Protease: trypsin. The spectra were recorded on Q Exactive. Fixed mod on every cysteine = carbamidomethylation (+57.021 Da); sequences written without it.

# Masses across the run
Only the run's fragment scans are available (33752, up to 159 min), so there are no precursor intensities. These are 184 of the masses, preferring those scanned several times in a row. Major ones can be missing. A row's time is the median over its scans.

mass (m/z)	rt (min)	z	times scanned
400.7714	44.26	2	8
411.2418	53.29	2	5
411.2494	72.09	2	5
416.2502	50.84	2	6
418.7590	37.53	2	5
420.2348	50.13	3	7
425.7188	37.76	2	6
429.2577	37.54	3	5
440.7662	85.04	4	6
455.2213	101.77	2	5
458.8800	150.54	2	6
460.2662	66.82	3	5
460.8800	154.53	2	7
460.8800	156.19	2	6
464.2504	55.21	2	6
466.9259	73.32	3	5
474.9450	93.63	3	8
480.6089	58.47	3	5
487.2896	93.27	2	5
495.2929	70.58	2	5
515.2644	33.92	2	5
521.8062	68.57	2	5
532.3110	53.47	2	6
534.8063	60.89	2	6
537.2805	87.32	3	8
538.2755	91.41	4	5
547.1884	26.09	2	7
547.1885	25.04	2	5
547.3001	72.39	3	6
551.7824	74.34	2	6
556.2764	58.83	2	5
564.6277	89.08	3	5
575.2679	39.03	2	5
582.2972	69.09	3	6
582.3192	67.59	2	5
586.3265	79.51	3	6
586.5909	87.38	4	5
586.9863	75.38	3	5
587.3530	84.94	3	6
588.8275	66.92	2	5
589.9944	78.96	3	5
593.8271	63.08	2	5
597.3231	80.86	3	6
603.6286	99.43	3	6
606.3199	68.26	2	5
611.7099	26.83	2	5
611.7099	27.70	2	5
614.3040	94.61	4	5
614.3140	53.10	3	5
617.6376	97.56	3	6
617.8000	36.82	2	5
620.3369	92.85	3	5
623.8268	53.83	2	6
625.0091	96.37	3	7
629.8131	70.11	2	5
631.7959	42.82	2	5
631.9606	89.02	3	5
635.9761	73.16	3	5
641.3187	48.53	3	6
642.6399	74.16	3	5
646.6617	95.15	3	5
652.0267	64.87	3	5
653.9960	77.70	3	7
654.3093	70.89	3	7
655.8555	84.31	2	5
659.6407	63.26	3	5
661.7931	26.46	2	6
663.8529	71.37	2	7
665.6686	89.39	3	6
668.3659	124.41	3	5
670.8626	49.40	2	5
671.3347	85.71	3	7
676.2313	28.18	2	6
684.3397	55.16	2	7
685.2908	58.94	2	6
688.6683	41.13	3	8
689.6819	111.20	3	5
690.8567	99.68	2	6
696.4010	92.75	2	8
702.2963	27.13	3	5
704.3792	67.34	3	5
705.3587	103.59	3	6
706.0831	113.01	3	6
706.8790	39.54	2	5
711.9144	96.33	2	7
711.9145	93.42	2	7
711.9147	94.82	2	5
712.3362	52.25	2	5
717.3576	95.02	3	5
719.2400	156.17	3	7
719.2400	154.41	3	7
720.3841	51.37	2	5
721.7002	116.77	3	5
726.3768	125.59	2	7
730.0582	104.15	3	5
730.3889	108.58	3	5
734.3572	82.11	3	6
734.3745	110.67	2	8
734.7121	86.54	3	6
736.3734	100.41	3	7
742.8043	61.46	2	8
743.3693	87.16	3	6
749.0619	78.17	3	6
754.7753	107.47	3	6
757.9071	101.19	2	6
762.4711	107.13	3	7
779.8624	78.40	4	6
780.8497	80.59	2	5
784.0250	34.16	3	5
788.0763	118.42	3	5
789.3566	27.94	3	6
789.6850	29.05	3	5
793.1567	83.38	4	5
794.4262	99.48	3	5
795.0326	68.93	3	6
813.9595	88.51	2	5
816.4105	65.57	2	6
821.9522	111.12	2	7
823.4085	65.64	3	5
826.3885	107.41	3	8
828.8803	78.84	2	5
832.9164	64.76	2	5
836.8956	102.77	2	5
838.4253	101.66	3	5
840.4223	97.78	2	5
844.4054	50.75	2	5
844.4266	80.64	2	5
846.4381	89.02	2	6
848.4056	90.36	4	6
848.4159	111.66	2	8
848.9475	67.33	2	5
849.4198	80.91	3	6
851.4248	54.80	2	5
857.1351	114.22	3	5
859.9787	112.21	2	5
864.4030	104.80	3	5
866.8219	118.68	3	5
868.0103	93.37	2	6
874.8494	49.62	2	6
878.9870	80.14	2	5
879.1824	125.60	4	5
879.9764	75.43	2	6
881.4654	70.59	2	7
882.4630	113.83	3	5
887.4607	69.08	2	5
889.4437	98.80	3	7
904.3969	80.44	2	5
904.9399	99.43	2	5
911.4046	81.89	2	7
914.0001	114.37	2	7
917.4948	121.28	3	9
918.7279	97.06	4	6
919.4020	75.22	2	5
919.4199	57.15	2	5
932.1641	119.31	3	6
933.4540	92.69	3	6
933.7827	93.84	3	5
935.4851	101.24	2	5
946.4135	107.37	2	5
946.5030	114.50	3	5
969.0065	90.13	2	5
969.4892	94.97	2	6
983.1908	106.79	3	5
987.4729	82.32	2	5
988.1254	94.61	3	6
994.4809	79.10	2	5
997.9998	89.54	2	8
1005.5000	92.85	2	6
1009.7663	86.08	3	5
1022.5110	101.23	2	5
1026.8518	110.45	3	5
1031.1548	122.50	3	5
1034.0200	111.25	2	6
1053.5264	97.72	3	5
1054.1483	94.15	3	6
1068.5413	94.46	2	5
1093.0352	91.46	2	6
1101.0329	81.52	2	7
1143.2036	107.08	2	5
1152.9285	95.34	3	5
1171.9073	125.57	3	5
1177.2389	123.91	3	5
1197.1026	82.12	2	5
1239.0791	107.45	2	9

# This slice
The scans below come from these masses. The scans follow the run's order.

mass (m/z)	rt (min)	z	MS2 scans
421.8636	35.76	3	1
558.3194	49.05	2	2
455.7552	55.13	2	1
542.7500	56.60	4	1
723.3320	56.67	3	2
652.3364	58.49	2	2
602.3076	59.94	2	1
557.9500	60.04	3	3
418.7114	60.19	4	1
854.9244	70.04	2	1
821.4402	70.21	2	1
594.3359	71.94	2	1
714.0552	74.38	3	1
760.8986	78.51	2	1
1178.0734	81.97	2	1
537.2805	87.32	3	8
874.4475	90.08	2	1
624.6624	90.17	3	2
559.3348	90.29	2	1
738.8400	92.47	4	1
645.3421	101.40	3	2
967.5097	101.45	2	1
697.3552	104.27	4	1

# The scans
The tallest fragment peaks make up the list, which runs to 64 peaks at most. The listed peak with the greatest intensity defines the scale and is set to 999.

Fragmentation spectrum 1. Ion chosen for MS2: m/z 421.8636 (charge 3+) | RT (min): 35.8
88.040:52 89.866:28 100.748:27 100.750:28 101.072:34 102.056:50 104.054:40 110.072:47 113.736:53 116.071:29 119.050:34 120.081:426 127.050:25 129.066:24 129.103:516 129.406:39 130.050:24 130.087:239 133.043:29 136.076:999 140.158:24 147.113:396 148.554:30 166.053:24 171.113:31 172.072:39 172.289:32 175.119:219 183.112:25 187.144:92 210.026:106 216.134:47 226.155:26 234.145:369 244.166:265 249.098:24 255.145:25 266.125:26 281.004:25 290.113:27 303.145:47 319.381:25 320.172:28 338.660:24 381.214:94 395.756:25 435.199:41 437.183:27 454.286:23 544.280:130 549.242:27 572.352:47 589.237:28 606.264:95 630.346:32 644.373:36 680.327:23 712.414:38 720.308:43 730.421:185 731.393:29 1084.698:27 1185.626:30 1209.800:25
Assigned peaks:
147.113: y1 +K
234.145: y2 +S
381.214: y3 +F
544.280: y4 +Y
320.172: b2 +YR
435.199: b3 +D
549.242: b4 +N
606.264: b5 +G
720.308: b6 +N
129.103: y1-H2O
130.087: y1-NH3
216.134: y2-H2O
303.145: b2-NH3
589.237: b5-NH3
172.072: NG internal
88.040: immonium D
120.081: immonium F
136.076: immonium Y
Peptide call: YRDNGNYFSK
Conf.: 99%

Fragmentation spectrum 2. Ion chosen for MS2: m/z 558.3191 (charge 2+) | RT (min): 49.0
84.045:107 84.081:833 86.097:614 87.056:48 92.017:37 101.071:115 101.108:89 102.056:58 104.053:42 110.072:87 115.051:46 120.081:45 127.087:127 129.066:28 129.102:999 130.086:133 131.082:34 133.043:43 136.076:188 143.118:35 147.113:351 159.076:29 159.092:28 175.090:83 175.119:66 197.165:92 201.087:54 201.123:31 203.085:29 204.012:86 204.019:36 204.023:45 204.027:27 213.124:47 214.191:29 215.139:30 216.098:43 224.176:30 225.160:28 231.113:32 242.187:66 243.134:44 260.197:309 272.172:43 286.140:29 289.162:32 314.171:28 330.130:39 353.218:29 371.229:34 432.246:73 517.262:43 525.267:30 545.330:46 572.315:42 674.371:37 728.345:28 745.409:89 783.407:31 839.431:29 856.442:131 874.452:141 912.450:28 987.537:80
Assigned peaks:
147.113: y1 +K
260.197: y2 +L
432.246: y4 +GD
545.330: y5 +I
674.371: y6 +E
745.409: y7 +A
874.452: y8 +E
987.537: y9 +L
242.187: b2 +KL
371.229: b3 +E
856.442: b8
129.102: y1-H2O
130.086: y1-NH3
224.176: b2-H2O
225.160: b2-NH3
353.218: b3-H2O
101.108: a1
214.191: a2
286.140: IGD internal
314.171: LEA internal
330.130: EAE internal
84.045: immonium E-H2O
84.081: immonium K-NH3
86.097: immonium L/I
102.056: immonium E
Peptide call: KLEAEIGDLK
Conf.: 99%

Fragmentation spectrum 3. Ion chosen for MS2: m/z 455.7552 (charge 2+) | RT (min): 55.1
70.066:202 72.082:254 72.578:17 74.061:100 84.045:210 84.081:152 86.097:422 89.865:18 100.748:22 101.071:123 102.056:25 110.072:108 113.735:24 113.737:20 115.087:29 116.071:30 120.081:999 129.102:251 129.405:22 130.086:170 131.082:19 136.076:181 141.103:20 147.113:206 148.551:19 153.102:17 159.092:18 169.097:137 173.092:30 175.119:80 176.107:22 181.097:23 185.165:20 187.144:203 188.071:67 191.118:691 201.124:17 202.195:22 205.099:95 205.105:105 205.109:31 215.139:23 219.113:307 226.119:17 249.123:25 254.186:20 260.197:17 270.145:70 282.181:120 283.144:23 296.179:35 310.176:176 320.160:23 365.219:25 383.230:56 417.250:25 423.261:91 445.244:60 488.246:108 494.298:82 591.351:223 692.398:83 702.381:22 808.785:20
Assigned peaks:
147.113: y1 +K
310.176: y2 +Y
423.261: y3 +L
494.298: y4 +A
591.351: y5 +P
296.179: y5 2+
692.398: y6 +T
219.113: b2 +AF
320.160: b3 +T
488.246: b5 +PA
129.102: y1-H2O
130.086: y1-NH3
191.118: a2
141.103: PA-CO internal
169.097: PA internal
249.123: FT internal
270.145: TPA internal
282.181: PAL internal
383.230: TPAL internal
445.244: PALY internal
70.066: immonium P
74.061: immonium T
84.081: immonium K-NH3
86.097: immonium L/I
120.081: immonium F
136.076: immonium Y
Peptide call: AFTPALYK
Conf.: 99%

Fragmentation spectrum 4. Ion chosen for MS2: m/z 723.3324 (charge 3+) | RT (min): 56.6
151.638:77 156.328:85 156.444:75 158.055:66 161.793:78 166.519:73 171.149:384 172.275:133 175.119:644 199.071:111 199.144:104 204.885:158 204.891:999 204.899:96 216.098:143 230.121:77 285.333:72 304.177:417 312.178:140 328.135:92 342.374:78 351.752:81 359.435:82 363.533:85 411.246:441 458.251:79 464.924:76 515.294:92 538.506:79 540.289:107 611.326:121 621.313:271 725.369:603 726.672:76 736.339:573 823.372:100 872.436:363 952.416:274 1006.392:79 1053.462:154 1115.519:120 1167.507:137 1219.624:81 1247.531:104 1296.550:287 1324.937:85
Assigned peaks:
175.119: y1 +R
312.178: y2 +H
411.246: y3 +V
540.289: y4 +E
611.326: y5 +A
725.369: y6 +N
872.436: y7 +F
1115.519: y9 +NE
304.177: b2 +RF
458.251: b4 +PG
621.313: b5 +Y
736.339: b6 +D
823.372: b7 +S
952.416: b8 +E
1053.462: b9 +T
1167.507: b10 +N
1296.550: b11 +E
216.098: TN internal
Peptide call: RFPGYDSETNEFNAEVHR
Conf.: 99%

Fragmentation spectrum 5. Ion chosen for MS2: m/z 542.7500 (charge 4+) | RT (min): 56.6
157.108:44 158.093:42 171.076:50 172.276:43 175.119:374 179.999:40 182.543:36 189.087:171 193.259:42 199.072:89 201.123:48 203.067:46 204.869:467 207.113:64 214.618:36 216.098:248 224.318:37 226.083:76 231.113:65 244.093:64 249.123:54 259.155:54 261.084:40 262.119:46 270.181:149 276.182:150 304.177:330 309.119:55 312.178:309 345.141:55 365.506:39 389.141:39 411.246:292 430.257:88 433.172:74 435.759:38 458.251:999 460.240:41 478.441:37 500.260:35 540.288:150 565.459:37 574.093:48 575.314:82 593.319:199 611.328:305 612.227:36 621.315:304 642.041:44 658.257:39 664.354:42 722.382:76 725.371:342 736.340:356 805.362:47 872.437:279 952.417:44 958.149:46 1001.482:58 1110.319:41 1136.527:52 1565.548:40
The same neutral mass as scan 4, in a different charge state and at about the same time. Shared peaks include that scan's b8, y1, y2, y3, y4, y5, y6 and y7.
Assigned peaks:
175.119: y1 +R
312.178: y2 +H
411.246: y3 +V
540.288: y4 +E
611.328: y5 +A
725.371: y6 +N
872.437: y7 +F
1001.482: y8 +E
304.177: b2 +RF
458.251: b4 +PG
621.315: b5 +Y
736.340: b6 +D
952.417: b8 +SE
157.108: y1-H2O
158.093: y1-NH3
593.319: y5-H2O
805.362: b7-H2O
276.182: a2
430.257: a4
203.067: DS internal
216.098: TN internal
226.083: NE-H2O internal
244.093: NE internal
262.119: FN internal
345.141: ETN internal
433.172: PGYD internal
Peptide call: RFPGYDSETNEFNAEVHR
Conf.: 99%

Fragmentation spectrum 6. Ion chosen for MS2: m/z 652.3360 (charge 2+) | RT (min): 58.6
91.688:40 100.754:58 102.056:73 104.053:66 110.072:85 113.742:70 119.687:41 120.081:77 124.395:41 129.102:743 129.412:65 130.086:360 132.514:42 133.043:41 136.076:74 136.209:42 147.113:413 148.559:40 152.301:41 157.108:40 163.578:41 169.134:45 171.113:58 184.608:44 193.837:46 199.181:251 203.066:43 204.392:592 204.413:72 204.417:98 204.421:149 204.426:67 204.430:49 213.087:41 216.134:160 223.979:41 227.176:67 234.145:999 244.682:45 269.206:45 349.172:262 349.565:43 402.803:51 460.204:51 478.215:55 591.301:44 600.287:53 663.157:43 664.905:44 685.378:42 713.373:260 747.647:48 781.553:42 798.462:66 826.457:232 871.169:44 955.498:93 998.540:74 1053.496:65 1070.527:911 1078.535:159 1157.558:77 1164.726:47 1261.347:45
Assigned peaks:
147.113: y1 +K
234.145: y2 +S
349.172: y3 +D
478.215: y4 +E
591.301: y5 +L
600.287: b4
713.373: b5 +L
826.457: b6 +L
955.498: b7 +E
1070.527: b8 +D
1157.558: b9 +S
129.102: y1-H2O
130.086: y1-NH3
216.134: y2-H2O
460.204: y4-H2O
1053.496: b8-NH3
685.378: a5
798.462: a6
199.181: LL-CO internal
203.066: DS internal
227.176: LL internal
102.056: immonium E
Peptide call: RWEQLLEDSK
Conf.: 99%

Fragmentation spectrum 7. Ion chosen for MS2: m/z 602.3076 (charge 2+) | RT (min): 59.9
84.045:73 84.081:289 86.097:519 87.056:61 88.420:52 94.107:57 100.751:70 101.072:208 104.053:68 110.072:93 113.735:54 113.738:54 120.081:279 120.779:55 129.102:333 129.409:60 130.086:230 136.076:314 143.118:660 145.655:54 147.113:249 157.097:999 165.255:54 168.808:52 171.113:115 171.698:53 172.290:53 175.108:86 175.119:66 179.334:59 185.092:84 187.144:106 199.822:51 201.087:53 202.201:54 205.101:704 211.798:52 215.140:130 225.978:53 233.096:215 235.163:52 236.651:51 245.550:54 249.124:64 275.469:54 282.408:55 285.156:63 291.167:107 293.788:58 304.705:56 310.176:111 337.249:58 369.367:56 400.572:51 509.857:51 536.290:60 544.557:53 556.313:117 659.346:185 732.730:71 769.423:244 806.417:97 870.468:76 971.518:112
Assigned peaks:
147.113: y1 +K
310.176: y2 +Y
556.313: y4 +FV
769.423: y7 +GGV
870.468: y8 +T
971.518: y9 +T
233.096: b2 +TM
129.102: y1-H2O
130.086: y1-NH3
205.101: a2
84.081: immonium K-NH3
104.053: immonium M
120.081: immonium F
136.076: immonium Y
Peptide call: TMTTGGVFVYK
Conf.: 99%

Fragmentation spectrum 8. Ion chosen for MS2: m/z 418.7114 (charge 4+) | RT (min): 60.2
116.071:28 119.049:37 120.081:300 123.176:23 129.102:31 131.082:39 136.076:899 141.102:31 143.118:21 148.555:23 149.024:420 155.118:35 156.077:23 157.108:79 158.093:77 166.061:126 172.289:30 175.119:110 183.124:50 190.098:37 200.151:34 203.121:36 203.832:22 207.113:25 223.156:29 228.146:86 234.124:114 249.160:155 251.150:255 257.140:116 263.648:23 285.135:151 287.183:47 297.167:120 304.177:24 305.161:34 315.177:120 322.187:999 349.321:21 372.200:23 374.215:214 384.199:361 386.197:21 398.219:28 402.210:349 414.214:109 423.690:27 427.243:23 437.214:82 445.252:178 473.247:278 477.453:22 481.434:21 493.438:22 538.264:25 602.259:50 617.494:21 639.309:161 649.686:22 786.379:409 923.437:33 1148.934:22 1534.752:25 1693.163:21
Assigned peaks:
175.119: y1 +R
322.187: y2 +F
437.214: y3 +D
538.264: y4 +T
639.309: y5 +T
786.379: y6 +F
923.437: y7 +H
228.146: b2 +RA
315.177: b3 +S
158.093: b3 2+
402.210: b4 +S
473.247: b5 +A
157.108: y1-H2O
304.177: y2-H2O
305.161: y2-NH3
297.167: b3-H2O
384.199: b4-H2O
200.151: a2
287.183: a3
374.215: a4
445.252: a5
414.214: precursor-H2O 4+
223.156: IH-CO internal
251.150: IH internal
257.140: HF-CO internal
285.135: HF internal
398.219: IHF internal
120.081: immonium F
136.076: immonium Y
Peptide call: RASSAYIHFTTDFR
Conf.: 99%

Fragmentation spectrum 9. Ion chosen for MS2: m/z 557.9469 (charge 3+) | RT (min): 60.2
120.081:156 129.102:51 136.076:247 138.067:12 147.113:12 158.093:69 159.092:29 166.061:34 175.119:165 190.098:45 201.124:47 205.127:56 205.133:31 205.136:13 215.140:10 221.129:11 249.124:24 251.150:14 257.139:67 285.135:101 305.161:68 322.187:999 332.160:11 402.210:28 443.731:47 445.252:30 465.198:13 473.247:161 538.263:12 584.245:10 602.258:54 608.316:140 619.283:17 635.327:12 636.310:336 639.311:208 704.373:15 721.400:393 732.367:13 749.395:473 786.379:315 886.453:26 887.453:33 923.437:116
The same neutral mass as scan 8, in a different charge state and at about the same time. The peaks in common include scan 8's b4, b5, y1, y2, y4, y5, y6 and y7.
Assigned peaks:
175.119: y1 +R
322.187: y2 +F
538.263: y4 +TD
639.311: y5 +T
786.379: y6 +F
923.437: y7 +H
158.093: b3 2+ +RAS
402.210: b4 +S
473.247: b5 +A
636.310: b6 +Y
749.395: b7 +I
886.453: b8 +H
443.731: b8 2+
305.161: y2-NH3
619.283: b6-NH3
732.367: b7-NH3
445.252: a5
608.316: a6
721.400: a7
221.129: FT-CO internal
249.124: FT internal
251.150: IH internal
257.139: HF-CO internal
285.135: HF internal
465.198: FTTD internal
120.081: immonium F
136.076: immonium Y
Peptide call: RASSAYIHFTTDFR
Conf.: 99%

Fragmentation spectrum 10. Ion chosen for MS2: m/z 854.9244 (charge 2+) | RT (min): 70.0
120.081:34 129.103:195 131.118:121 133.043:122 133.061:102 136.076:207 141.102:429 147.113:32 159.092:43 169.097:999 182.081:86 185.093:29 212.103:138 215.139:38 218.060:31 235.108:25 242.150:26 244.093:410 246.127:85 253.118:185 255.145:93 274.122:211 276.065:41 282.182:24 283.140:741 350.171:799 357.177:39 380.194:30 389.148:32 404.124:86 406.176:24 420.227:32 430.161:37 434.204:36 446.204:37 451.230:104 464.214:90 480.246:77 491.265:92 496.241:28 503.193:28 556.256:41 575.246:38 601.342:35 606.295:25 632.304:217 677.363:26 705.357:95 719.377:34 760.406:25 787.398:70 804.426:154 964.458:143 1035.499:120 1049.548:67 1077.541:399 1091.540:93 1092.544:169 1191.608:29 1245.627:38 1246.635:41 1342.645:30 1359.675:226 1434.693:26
Assigned peaks: none made
Peptide call: no peptide assigned

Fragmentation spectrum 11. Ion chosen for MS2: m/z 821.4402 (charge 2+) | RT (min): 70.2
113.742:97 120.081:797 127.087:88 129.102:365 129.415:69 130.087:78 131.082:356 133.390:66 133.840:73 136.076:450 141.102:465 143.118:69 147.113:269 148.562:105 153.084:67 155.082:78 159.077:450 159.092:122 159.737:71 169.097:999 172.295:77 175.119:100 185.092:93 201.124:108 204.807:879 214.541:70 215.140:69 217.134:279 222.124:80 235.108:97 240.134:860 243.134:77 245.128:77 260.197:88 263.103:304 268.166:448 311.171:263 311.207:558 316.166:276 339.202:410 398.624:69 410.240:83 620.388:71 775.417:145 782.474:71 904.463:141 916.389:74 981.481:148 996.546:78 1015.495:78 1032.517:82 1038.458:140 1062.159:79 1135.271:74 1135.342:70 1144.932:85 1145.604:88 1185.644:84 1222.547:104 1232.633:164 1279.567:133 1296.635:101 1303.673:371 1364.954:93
Assigned peaks:
147.113: y1 +K
260.197: y2 +L
775.417: y7
904.463: y8 +E
1032.517: y9 +Q
1145.604: y10 +L
1232.633: y11 +S
1303.673: y12 +A
169.097: b2 +AP
240.134: b3 +A
339.202: b4 +V
410.240: b5 +A
129.102: y1-H2O
130.087: y1-NH3
1015.495: y9-NH3
222.124: b3-H2O
141.102: a2
311.207: a4
268.166: PAV internal
Peptide call: APAVASLQETGEEVLK
Conf.: 99%

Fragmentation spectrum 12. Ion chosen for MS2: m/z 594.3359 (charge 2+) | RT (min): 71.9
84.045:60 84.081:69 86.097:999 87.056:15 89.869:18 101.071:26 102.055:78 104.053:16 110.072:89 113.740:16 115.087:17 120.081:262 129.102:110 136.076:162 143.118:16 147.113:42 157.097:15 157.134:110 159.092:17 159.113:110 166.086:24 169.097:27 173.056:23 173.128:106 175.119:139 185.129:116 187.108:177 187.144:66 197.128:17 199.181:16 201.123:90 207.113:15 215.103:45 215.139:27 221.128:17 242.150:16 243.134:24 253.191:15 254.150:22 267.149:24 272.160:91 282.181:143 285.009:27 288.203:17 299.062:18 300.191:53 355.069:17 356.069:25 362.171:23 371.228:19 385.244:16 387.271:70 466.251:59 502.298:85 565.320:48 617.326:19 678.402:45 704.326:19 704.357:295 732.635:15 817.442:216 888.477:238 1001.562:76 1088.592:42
Assigned peaks:
175.119: y1 +R
288.203: y2 +L
387.271: y3 +V
502.298: y4 +D
617.326: y5 +D
704.357: y6 +S
817.442: y7 +L
888.477: y8 +A
1001.562: y9 +L
1088.592: y10 +S
187.108: b2 +VS
300.191: b3 +L
371.228: b4 +A
169.097: b2-H2O
282.181: b3-H2O
159.113: a2
157.134: LA-CO internal
173.128: SL-CO internal
185.129: LA internal
201.123: SL internal
215.103: DV internal
254.150: SLA-H2O internal
272.160: SLA internal
385.244: SLAL internal
86.097: immonium L/I
Peptide call: VSLALSDDVLR
Conf.: 99%

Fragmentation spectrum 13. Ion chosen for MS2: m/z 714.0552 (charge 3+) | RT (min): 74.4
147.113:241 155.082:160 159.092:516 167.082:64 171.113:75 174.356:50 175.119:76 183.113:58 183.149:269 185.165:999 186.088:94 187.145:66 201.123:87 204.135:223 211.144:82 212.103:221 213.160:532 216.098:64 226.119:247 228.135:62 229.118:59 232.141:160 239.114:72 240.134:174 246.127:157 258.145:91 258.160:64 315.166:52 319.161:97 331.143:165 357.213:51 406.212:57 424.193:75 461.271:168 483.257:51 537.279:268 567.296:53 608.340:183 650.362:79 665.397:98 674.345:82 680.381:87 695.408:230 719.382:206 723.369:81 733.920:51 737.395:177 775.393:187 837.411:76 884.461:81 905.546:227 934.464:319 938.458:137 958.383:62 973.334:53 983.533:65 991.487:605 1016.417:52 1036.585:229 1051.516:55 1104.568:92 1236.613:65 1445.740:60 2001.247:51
Assigned peaks:
147.113: y1 +K
461.271: y4 +SNI
608.340: y5 +F
723.369: y6 +D
837.411: y7 +N
934.464: y8 +P
991.487: y9 +G
1104.568: y10 +L
1445.740: y13 +PIM
213.160: b2 +LV
695.408: b6
905.546: b8 +PI
1036.585: b9 +M
357.213: y3-NH3
185.165: a2
155.082: GP internal
171.113: LG internal
183.149: PI-CO internal
201.123: VE-CO internal
211.144: PI internal
212.103: PN internal
226.119: PQ internal
228.135: NI internal
229.118: VE internal
240.134: EK-H2O internal
258.145: EK internal
315.166: SNI internal
483.257: EKPQ internal
567.296: PQPIM internal
680.381: PQPIML internal
Peptide call: LVEKPQPIMLGPNDFSNIK
Conf.: 99%

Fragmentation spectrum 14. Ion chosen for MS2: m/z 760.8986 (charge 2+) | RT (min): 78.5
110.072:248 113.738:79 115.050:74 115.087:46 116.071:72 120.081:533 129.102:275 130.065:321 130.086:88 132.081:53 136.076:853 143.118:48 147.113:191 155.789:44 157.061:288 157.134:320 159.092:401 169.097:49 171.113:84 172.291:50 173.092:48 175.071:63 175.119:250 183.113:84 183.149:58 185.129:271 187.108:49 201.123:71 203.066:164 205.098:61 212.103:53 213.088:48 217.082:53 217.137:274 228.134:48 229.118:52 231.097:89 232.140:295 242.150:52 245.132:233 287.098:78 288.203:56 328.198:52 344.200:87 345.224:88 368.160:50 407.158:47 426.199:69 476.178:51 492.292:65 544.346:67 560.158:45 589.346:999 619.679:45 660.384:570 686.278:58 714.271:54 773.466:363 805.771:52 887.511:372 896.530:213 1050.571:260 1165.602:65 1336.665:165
Assigned peaks:
175.119: y1 +R
232.140: y2 +G
345.224: y3 +I
492.292: y4 +F
589.346: y5 +P
660.384: y6 +A
773.466: y7 +L
887.511: y8 +N
1050.571: y9 +Y
1165.602: y10 +D
1336.665: y12 +GN
185.129: b2 +LA
242.150: b3 +G
328.198: y3-NH3
157.134: a2
143.118: IG-CO internal
169.097: AP internal
171.113: IG internal
228.134: NL internal
287.098: GND internal
120.081: immonium F
136.076: immonium Y
Peptide call: LAGNDYNLAPFIGR
Conf.: 99%

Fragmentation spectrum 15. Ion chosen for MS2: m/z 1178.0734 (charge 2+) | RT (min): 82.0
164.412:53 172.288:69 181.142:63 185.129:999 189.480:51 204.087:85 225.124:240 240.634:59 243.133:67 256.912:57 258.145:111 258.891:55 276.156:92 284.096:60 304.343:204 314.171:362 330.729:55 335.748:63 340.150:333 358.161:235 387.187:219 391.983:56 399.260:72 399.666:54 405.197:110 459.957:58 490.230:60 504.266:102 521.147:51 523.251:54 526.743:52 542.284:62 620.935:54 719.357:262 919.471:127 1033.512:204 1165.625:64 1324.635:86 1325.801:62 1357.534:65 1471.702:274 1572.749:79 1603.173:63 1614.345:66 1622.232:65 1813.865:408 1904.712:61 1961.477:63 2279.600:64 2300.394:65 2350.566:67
Assigned peaks:
276.156: y2 +EK
405.197: y3 +E
504.266: y4 +V
719.357: y6 +SQ
919.471: y8 +SL
1033.512: y9 +N
1324.635: y11 +YQ
1471.702: y12 +F
1572.749: y13 +T
1813.865: y16 +PGS
185.129: b2 +AL
314.171: b3 +E
542.284: b5 +LD
258.145: y2-H2O
387.187: y3-H2O
225.124: LE-H2O internal
243.133: LE internal
340.150: ELD-H2O internal
358.161: ELD internal
490.230: PGSTF internal
Peptide call: ALELDPGSTFYQNSLSQVEEK
Conf.: 99%

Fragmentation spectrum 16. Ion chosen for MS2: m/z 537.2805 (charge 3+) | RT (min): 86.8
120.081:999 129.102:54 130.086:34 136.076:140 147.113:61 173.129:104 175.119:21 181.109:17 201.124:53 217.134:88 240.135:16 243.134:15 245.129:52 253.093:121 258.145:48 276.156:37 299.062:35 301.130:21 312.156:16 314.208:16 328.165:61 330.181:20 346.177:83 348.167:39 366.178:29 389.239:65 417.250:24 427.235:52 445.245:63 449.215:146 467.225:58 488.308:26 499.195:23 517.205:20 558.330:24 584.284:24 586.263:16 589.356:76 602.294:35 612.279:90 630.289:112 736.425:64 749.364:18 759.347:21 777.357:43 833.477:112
Assigned peaks:
147.113: y1 +K
276.156: y2 +E
389.239: y3 +I
488.308: y4 +V
589.356: y5 +T
736.425: y6 +F
833.477: y7 +P
253.093: b2 +HD
366.178: b3 +L
467.225: b4 +T
630.289: b5 +Y
777.357: b6 +F
129.102: y1-H2O
130.086: y1-NH3
258.145: y2-H2O
348.167: b3-H2O
449.215: b4-H2O
612.279: b5-H2O
759.347: b6-H2O
602.294: b10-H2O 2+
749.364: a6
173.129: TV-CO internal
201.124: TV internal
217.134: FP-CO internal
243.134: IE internal
245.129: FP internal
314.208: TVI internal
328.165: PFT-H2O internal
346.177: PFT internal
445.245: PFTV internal
558.330: PFTVI internal
120.081: immonium F
136.076: immonium Y
Peptide call: HDLTYFPFTVIEK
Conf.: 99%

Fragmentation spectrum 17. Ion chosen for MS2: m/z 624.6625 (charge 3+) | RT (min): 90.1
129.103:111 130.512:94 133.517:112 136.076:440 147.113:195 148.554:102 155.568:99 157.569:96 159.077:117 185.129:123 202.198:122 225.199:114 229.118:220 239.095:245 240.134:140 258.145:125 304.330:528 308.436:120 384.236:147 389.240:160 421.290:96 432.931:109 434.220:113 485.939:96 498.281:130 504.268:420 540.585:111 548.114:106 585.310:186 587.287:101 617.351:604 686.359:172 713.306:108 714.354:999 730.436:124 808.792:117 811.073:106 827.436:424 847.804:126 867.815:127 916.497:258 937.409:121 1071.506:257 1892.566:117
Assigned peaks:
147.113: y1 +K
389.240: y3 +LE
504.268: y4 +D
617.351: y5 +I
730.436: y6 +L
916.497: y8 +DA
384.236: b3 +NRL
498.281: b4 +N
585.310: b5 +S
714.354: b6 +E
827.436: b7 +L
1071.506: b9 +ED
129.103: y1-H2O
258.145: y2-H2O
686.359: a6
185.129: AL internal
229.118: ID internal
Peptide call: NRLNSELEDALIDLEK
Conf.: 99%

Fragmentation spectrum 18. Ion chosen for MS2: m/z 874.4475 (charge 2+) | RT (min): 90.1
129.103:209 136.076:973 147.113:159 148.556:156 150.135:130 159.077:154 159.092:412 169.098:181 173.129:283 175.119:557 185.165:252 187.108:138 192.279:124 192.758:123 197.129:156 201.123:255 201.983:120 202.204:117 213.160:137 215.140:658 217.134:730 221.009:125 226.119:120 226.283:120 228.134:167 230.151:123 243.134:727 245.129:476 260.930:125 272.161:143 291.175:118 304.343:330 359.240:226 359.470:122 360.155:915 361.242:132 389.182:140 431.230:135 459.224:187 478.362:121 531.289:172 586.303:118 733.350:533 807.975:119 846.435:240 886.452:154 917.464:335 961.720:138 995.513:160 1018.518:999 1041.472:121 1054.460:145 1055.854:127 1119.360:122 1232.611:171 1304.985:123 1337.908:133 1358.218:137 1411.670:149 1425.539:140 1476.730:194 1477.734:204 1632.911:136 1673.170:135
Assigned peaks:
175.119: y1 +R
359.240: y3 +LA
531.289: y5 +GD
733.350: y7 +SD
846.435: y8 +L
917.464: y9 +A
1018.518: y10 +T
1232.611: y12 +DV
1476.730: y14 +PF
159.077: b2 +TG
272.161: b3 +L
360.155: PFD internal
459.224: PFDV internal
1477.734: y14 M+1
Peptide call: TGLPFDVTALSDGDLAR
Conf.: 99%

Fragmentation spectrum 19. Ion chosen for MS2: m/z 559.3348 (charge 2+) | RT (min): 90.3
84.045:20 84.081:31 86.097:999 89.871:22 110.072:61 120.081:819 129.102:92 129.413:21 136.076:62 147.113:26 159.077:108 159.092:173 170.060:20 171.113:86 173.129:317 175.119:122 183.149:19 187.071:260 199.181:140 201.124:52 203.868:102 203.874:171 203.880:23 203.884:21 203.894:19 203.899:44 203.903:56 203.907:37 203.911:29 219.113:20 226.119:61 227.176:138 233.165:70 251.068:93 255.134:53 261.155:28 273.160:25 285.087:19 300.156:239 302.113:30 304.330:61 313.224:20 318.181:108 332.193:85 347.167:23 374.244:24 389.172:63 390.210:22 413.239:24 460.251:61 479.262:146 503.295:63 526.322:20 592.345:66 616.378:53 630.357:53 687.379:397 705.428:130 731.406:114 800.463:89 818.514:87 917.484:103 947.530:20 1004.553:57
Assigned peaks:
147.113: y1 +K
261.155: y2 +N
332.193: y3 +A
479.262: y4 +F
592.345: y5 +I
705.428: y6 +L
818.514: y7 +I
187.071: b2 +DA
300.156: b3 +L
413.239: b4 +I
526.322: b5 +L
129.102: y1-H2O
159.077: a2
199.181: LI-CO internal
219.113: FA internal
227.176: LI internal
374.244: LIF internal
84.081: immonium K-NH3
86.097: immonium L/I
120.081: immonium F
Peptide call: DALILIFANK
Conf.: 99%

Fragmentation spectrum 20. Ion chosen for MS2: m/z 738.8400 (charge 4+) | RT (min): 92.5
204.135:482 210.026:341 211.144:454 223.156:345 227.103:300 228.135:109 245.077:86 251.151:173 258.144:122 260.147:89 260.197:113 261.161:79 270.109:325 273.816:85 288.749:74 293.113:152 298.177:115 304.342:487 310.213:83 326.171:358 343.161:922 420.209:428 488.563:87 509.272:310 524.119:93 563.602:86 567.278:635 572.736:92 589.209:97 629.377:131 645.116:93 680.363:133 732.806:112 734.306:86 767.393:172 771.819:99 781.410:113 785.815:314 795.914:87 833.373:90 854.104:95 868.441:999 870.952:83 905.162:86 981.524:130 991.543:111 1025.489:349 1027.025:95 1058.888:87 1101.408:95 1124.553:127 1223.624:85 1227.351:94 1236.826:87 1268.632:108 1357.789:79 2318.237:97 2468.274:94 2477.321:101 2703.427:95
Assigned peaks:
204.135: y2 +GK
420.209: y4 +SE
567.278: y5 +F
680.363: y6 +I
767.393: y7 +S
868.441: y8 +T
981.524: y9 +L
1268.632: y12 +GET
251.151: b2 +HI
223.156: a2
Peptide call: HIDCAYAYSNEDEIGETLTSIFSEGK as its M+3 isotope
Conf.: 85%
Other candidates: anything else - 15%

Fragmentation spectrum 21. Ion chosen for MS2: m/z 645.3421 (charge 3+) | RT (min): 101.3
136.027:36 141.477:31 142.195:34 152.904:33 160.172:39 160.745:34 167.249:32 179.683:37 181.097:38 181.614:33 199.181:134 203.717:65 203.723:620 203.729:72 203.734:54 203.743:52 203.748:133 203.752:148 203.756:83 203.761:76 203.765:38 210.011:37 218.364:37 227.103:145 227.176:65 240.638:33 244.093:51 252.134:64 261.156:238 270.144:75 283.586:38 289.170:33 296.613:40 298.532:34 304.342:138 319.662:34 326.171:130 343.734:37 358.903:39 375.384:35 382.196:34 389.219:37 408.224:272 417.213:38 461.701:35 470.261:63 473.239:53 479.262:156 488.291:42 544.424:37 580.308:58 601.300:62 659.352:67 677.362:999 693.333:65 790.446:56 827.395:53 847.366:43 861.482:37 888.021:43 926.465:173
Assigned peaks:
261.156: y3 +GGK
408.224: y4 +F
479.262: y5 +A
580.308: y6 +T
677.362: y7 +P
790.446: y8 +I
861.482: y9 +A
227.176: b2 +LL
470.261: b4 +QD
601.300: b5 +M
827.395: b7 +PE
926.465: b8 +V
659.352: y7-H2O
199.181: a2
227.103: PE internal
244.093: QD internal
252.134: PTA-H2O internal
270.144: PTA internal
326.171: PEV internal
417.213: PTAF internal
473.239: PEVF internal
Peptide call: LLQDMPEVFAIPTAFGGK
Conf.: 99%

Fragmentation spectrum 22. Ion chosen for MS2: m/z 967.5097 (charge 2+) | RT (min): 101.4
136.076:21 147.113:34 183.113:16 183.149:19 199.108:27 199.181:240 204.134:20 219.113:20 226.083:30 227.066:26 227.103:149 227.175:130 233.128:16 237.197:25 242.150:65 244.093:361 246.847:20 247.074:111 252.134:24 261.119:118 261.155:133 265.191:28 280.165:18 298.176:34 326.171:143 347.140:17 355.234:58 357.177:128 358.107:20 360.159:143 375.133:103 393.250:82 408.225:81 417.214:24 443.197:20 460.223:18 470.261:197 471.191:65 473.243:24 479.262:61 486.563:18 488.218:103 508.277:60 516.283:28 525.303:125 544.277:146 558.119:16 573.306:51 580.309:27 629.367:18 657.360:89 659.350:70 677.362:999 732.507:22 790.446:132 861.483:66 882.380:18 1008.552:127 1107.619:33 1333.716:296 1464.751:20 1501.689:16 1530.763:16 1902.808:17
The same neutral mass as scan 21, in a different charge state and at about the same time. The peaks in common include that scan's b4, y3, y4, y5, y6, y7, y8 and y9.
Assigned peaks:
147.113: y1 +K
204.134: y2 +G
261.155: y3 +G
408.225: y4 +F
479.262: y5 +A
580.309: y6 +T
677.362: y7 +P
790.446: y8 +I
861.483: y9 +A
1008.552: y10 +F
1107.619: y11 +V
1333.716: y13 +PE
1464.751: y14 +M
227.175: b2 +LL
355.234: b3 +Q
470.261: b4 +D
659.350: y7-H2O
199.181: a2
199.108: PT internal
219.113: FA internal
227.103: PE internal
242.150: LQ internal
244.093: QD internal
247.074: DM internal
326.171: PEV internal
357.177: LQD internal
375.133: QDM internal
417.214: PTAF internal
473.243: PEVF internal
488.218: LQDM internal
544.277: PEVFA internal
657.360: PEVFAI internal
Peptide call: LLQDMPEVFAIPTAFGGK
Conf.: 99%

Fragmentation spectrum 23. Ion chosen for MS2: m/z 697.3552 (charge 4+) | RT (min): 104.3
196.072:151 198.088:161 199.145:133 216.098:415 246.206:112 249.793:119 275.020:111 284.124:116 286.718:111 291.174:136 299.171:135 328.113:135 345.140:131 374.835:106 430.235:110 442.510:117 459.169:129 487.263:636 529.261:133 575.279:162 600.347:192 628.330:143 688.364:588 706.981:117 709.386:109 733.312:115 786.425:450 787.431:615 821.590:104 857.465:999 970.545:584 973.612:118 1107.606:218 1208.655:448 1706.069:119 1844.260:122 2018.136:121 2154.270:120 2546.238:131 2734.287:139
Assigned peaks:
487.263: y4
600.347: y5 +I
786.425: y6 +W
857.465: y7 +A
970.545: y8 +L
1107.606: y9 +H
1208.655: y10 +T
299.171: b3 +AIN
529.261: b5 +TE
628.330: b6 +V
709.386: b7-H2O
198.088: NT-H2O internal
199.145: VV internal
216.098: NT internal
345.140: NTE internal
Peptide call: AINTEVVGCSVDSVFTHLAWINTPR
Conf.: 90%

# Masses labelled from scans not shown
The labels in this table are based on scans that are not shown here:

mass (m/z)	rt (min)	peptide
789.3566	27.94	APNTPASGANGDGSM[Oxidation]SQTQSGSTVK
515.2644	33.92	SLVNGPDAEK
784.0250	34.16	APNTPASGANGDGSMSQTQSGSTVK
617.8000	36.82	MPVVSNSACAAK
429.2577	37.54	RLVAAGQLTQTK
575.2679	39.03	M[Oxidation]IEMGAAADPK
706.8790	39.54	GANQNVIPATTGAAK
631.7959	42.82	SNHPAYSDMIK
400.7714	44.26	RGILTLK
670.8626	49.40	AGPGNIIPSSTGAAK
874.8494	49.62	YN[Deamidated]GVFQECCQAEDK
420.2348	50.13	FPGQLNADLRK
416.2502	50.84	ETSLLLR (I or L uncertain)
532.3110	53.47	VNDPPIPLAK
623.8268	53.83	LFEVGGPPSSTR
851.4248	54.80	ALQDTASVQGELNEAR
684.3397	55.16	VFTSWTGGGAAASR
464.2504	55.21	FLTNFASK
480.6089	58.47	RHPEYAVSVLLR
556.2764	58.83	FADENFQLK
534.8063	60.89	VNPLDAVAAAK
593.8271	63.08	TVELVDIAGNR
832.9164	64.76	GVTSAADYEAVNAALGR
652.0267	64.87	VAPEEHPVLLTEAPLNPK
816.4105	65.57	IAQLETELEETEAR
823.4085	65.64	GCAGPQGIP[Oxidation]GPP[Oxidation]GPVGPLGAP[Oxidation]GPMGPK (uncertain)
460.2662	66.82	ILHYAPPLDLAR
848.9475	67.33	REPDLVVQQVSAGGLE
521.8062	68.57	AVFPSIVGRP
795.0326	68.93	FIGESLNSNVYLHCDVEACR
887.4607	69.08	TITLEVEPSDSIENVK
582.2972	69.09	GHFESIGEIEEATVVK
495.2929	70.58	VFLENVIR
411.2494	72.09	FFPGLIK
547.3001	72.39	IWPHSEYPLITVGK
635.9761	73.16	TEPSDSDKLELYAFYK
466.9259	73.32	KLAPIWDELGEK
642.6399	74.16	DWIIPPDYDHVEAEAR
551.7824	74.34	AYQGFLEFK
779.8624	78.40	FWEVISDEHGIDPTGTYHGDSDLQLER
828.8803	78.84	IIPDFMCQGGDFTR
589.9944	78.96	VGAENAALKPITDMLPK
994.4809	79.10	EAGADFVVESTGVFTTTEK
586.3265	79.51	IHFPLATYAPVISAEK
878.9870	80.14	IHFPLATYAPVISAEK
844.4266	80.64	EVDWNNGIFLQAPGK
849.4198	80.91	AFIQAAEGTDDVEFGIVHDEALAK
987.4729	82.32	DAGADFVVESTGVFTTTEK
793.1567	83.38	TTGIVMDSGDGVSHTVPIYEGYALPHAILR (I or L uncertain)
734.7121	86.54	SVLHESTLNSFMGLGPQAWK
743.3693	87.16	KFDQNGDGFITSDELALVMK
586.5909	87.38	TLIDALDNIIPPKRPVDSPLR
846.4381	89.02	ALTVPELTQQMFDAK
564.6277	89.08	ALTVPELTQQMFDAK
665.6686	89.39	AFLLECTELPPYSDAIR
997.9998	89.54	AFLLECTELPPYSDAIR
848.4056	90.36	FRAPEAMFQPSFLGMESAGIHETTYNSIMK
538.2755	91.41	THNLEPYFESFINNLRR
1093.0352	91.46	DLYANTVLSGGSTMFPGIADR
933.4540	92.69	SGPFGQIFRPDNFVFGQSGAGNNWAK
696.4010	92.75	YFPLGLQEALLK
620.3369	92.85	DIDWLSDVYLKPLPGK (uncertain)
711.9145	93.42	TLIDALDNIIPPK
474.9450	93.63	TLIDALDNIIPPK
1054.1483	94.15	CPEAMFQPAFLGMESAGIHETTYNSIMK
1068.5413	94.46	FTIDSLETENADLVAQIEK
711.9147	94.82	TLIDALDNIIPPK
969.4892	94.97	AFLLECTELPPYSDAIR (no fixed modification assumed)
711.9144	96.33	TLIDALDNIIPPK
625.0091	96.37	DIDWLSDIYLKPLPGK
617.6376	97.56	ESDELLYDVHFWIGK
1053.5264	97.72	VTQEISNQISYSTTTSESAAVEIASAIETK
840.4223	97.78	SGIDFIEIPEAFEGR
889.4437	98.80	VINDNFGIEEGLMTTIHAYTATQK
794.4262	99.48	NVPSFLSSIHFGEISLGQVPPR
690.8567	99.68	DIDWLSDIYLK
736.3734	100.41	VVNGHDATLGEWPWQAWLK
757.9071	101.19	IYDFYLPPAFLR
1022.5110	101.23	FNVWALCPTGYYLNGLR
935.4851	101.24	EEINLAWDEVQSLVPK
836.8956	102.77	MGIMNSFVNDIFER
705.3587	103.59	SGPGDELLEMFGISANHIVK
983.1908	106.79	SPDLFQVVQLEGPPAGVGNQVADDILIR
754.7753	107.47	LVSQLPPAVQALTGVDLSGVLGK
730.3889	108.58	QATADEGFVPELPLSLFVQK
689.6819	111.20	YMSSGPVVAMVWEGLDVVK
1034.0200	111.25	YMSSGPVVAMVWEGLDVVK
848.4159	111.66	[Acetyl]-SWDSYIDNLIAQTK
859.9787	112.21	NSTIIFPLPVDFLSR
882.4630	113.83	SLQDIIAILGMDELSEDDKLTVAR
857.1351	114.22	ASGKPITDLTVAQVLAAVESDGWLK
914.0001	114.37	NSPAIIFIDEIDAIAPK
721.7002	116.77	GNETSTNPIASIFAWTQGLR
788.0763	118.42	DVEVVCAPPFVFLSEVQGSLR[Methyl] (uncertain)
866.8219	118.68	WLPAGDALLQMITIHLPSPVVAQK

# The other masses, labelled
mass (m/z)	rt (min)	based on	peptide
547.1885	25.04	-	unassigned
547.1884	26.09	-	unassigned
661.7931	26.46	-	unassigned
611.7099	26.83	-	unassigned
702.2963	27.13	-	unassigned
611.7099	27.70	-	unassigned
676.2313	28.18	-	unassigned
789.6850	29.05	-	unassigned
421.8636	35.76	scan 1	YRDNGNYFSK
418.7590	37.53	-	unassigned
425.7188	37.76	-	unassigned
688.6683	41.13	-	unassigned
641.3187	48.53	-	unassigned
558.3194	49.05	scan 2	KLEAEIGDLK
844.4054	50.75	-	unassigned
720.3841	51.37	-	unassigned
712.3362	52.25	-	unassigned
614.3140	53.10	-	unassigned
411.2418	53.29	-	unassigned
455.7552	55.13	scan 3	AFTPALYK
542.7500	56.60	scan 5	RFPGYDSETNEFNAEVHR
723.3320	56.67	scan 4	RFPGYDSETNEFNAEVHR
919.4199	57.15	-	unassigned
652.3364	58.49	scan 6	RWEQLLEDSK
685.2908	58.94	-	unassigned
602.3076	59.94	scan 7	TMTTGGVFVYK
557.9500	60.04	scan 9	RASSAYIHFTTDFR
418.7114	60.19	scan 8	RASSAYIHFTTDFR
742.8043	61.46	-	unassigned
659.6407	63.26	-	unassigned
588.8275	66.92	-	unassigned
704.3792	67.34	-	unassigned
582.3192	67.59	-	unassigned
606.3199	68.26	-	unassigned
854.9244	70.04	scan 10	unassigned
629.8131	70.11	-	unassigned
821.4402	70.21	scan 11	APAVASLQETGEEVLK
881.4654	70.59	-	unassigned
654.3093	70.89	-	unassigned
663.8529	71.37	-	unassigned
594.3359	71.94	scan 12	VSLALSDDVLR
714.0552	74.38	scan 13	LVEKPQPIMLGPNDFSNIK
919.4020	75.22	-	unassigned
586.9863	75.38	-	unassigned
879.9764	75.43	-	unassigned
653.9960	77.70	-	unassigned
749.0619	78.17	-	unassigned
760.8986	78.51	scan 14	LAGNDYNLAPFIGR
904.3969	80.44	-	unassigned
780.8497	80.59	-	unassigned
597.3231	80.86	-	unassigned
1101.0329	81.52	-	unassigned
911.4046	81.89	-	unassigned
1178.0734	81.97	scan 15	ALELDPGSTFYQNSLSQVEEK
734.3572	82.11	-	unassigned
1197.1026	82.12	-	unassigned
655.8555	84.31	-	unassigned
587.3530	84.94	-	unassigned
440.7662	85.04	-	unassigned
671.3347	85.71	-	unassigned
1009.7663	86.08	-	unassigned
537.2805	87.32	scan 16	HDLTYFPFTVIEK
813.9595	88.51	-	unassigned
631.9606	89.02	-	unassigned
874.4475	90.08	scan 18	TGLPFDVTALSDGDLAR
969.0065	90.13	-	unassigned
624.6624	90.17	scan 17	NRLNSELEDALIDLEK
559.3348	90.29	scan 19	DALILIFANK
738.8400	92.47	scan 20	HIDCAYAYSNEDEIGETLTSIFSEGK as its M+3 isotope
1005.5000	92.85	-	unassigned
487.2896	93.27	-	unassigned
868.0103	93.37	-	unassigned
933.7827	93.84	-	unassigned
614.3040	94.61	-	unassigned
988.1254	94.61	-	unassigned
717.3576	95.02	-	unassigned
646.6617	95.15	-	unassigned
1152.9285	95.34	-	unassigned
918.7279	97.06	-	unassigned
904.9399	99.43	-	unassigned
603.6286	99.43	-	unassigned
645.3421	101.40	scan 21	LLQDMPEVFAIPTAFGGK
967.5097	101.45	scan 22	LLQDMPEVFAIPTAFGGK
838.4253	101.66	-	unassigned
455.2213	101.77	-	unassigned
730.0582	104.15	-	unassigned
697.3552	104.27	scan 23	AINTEVVGCSVDSVFTHLAWINTPR
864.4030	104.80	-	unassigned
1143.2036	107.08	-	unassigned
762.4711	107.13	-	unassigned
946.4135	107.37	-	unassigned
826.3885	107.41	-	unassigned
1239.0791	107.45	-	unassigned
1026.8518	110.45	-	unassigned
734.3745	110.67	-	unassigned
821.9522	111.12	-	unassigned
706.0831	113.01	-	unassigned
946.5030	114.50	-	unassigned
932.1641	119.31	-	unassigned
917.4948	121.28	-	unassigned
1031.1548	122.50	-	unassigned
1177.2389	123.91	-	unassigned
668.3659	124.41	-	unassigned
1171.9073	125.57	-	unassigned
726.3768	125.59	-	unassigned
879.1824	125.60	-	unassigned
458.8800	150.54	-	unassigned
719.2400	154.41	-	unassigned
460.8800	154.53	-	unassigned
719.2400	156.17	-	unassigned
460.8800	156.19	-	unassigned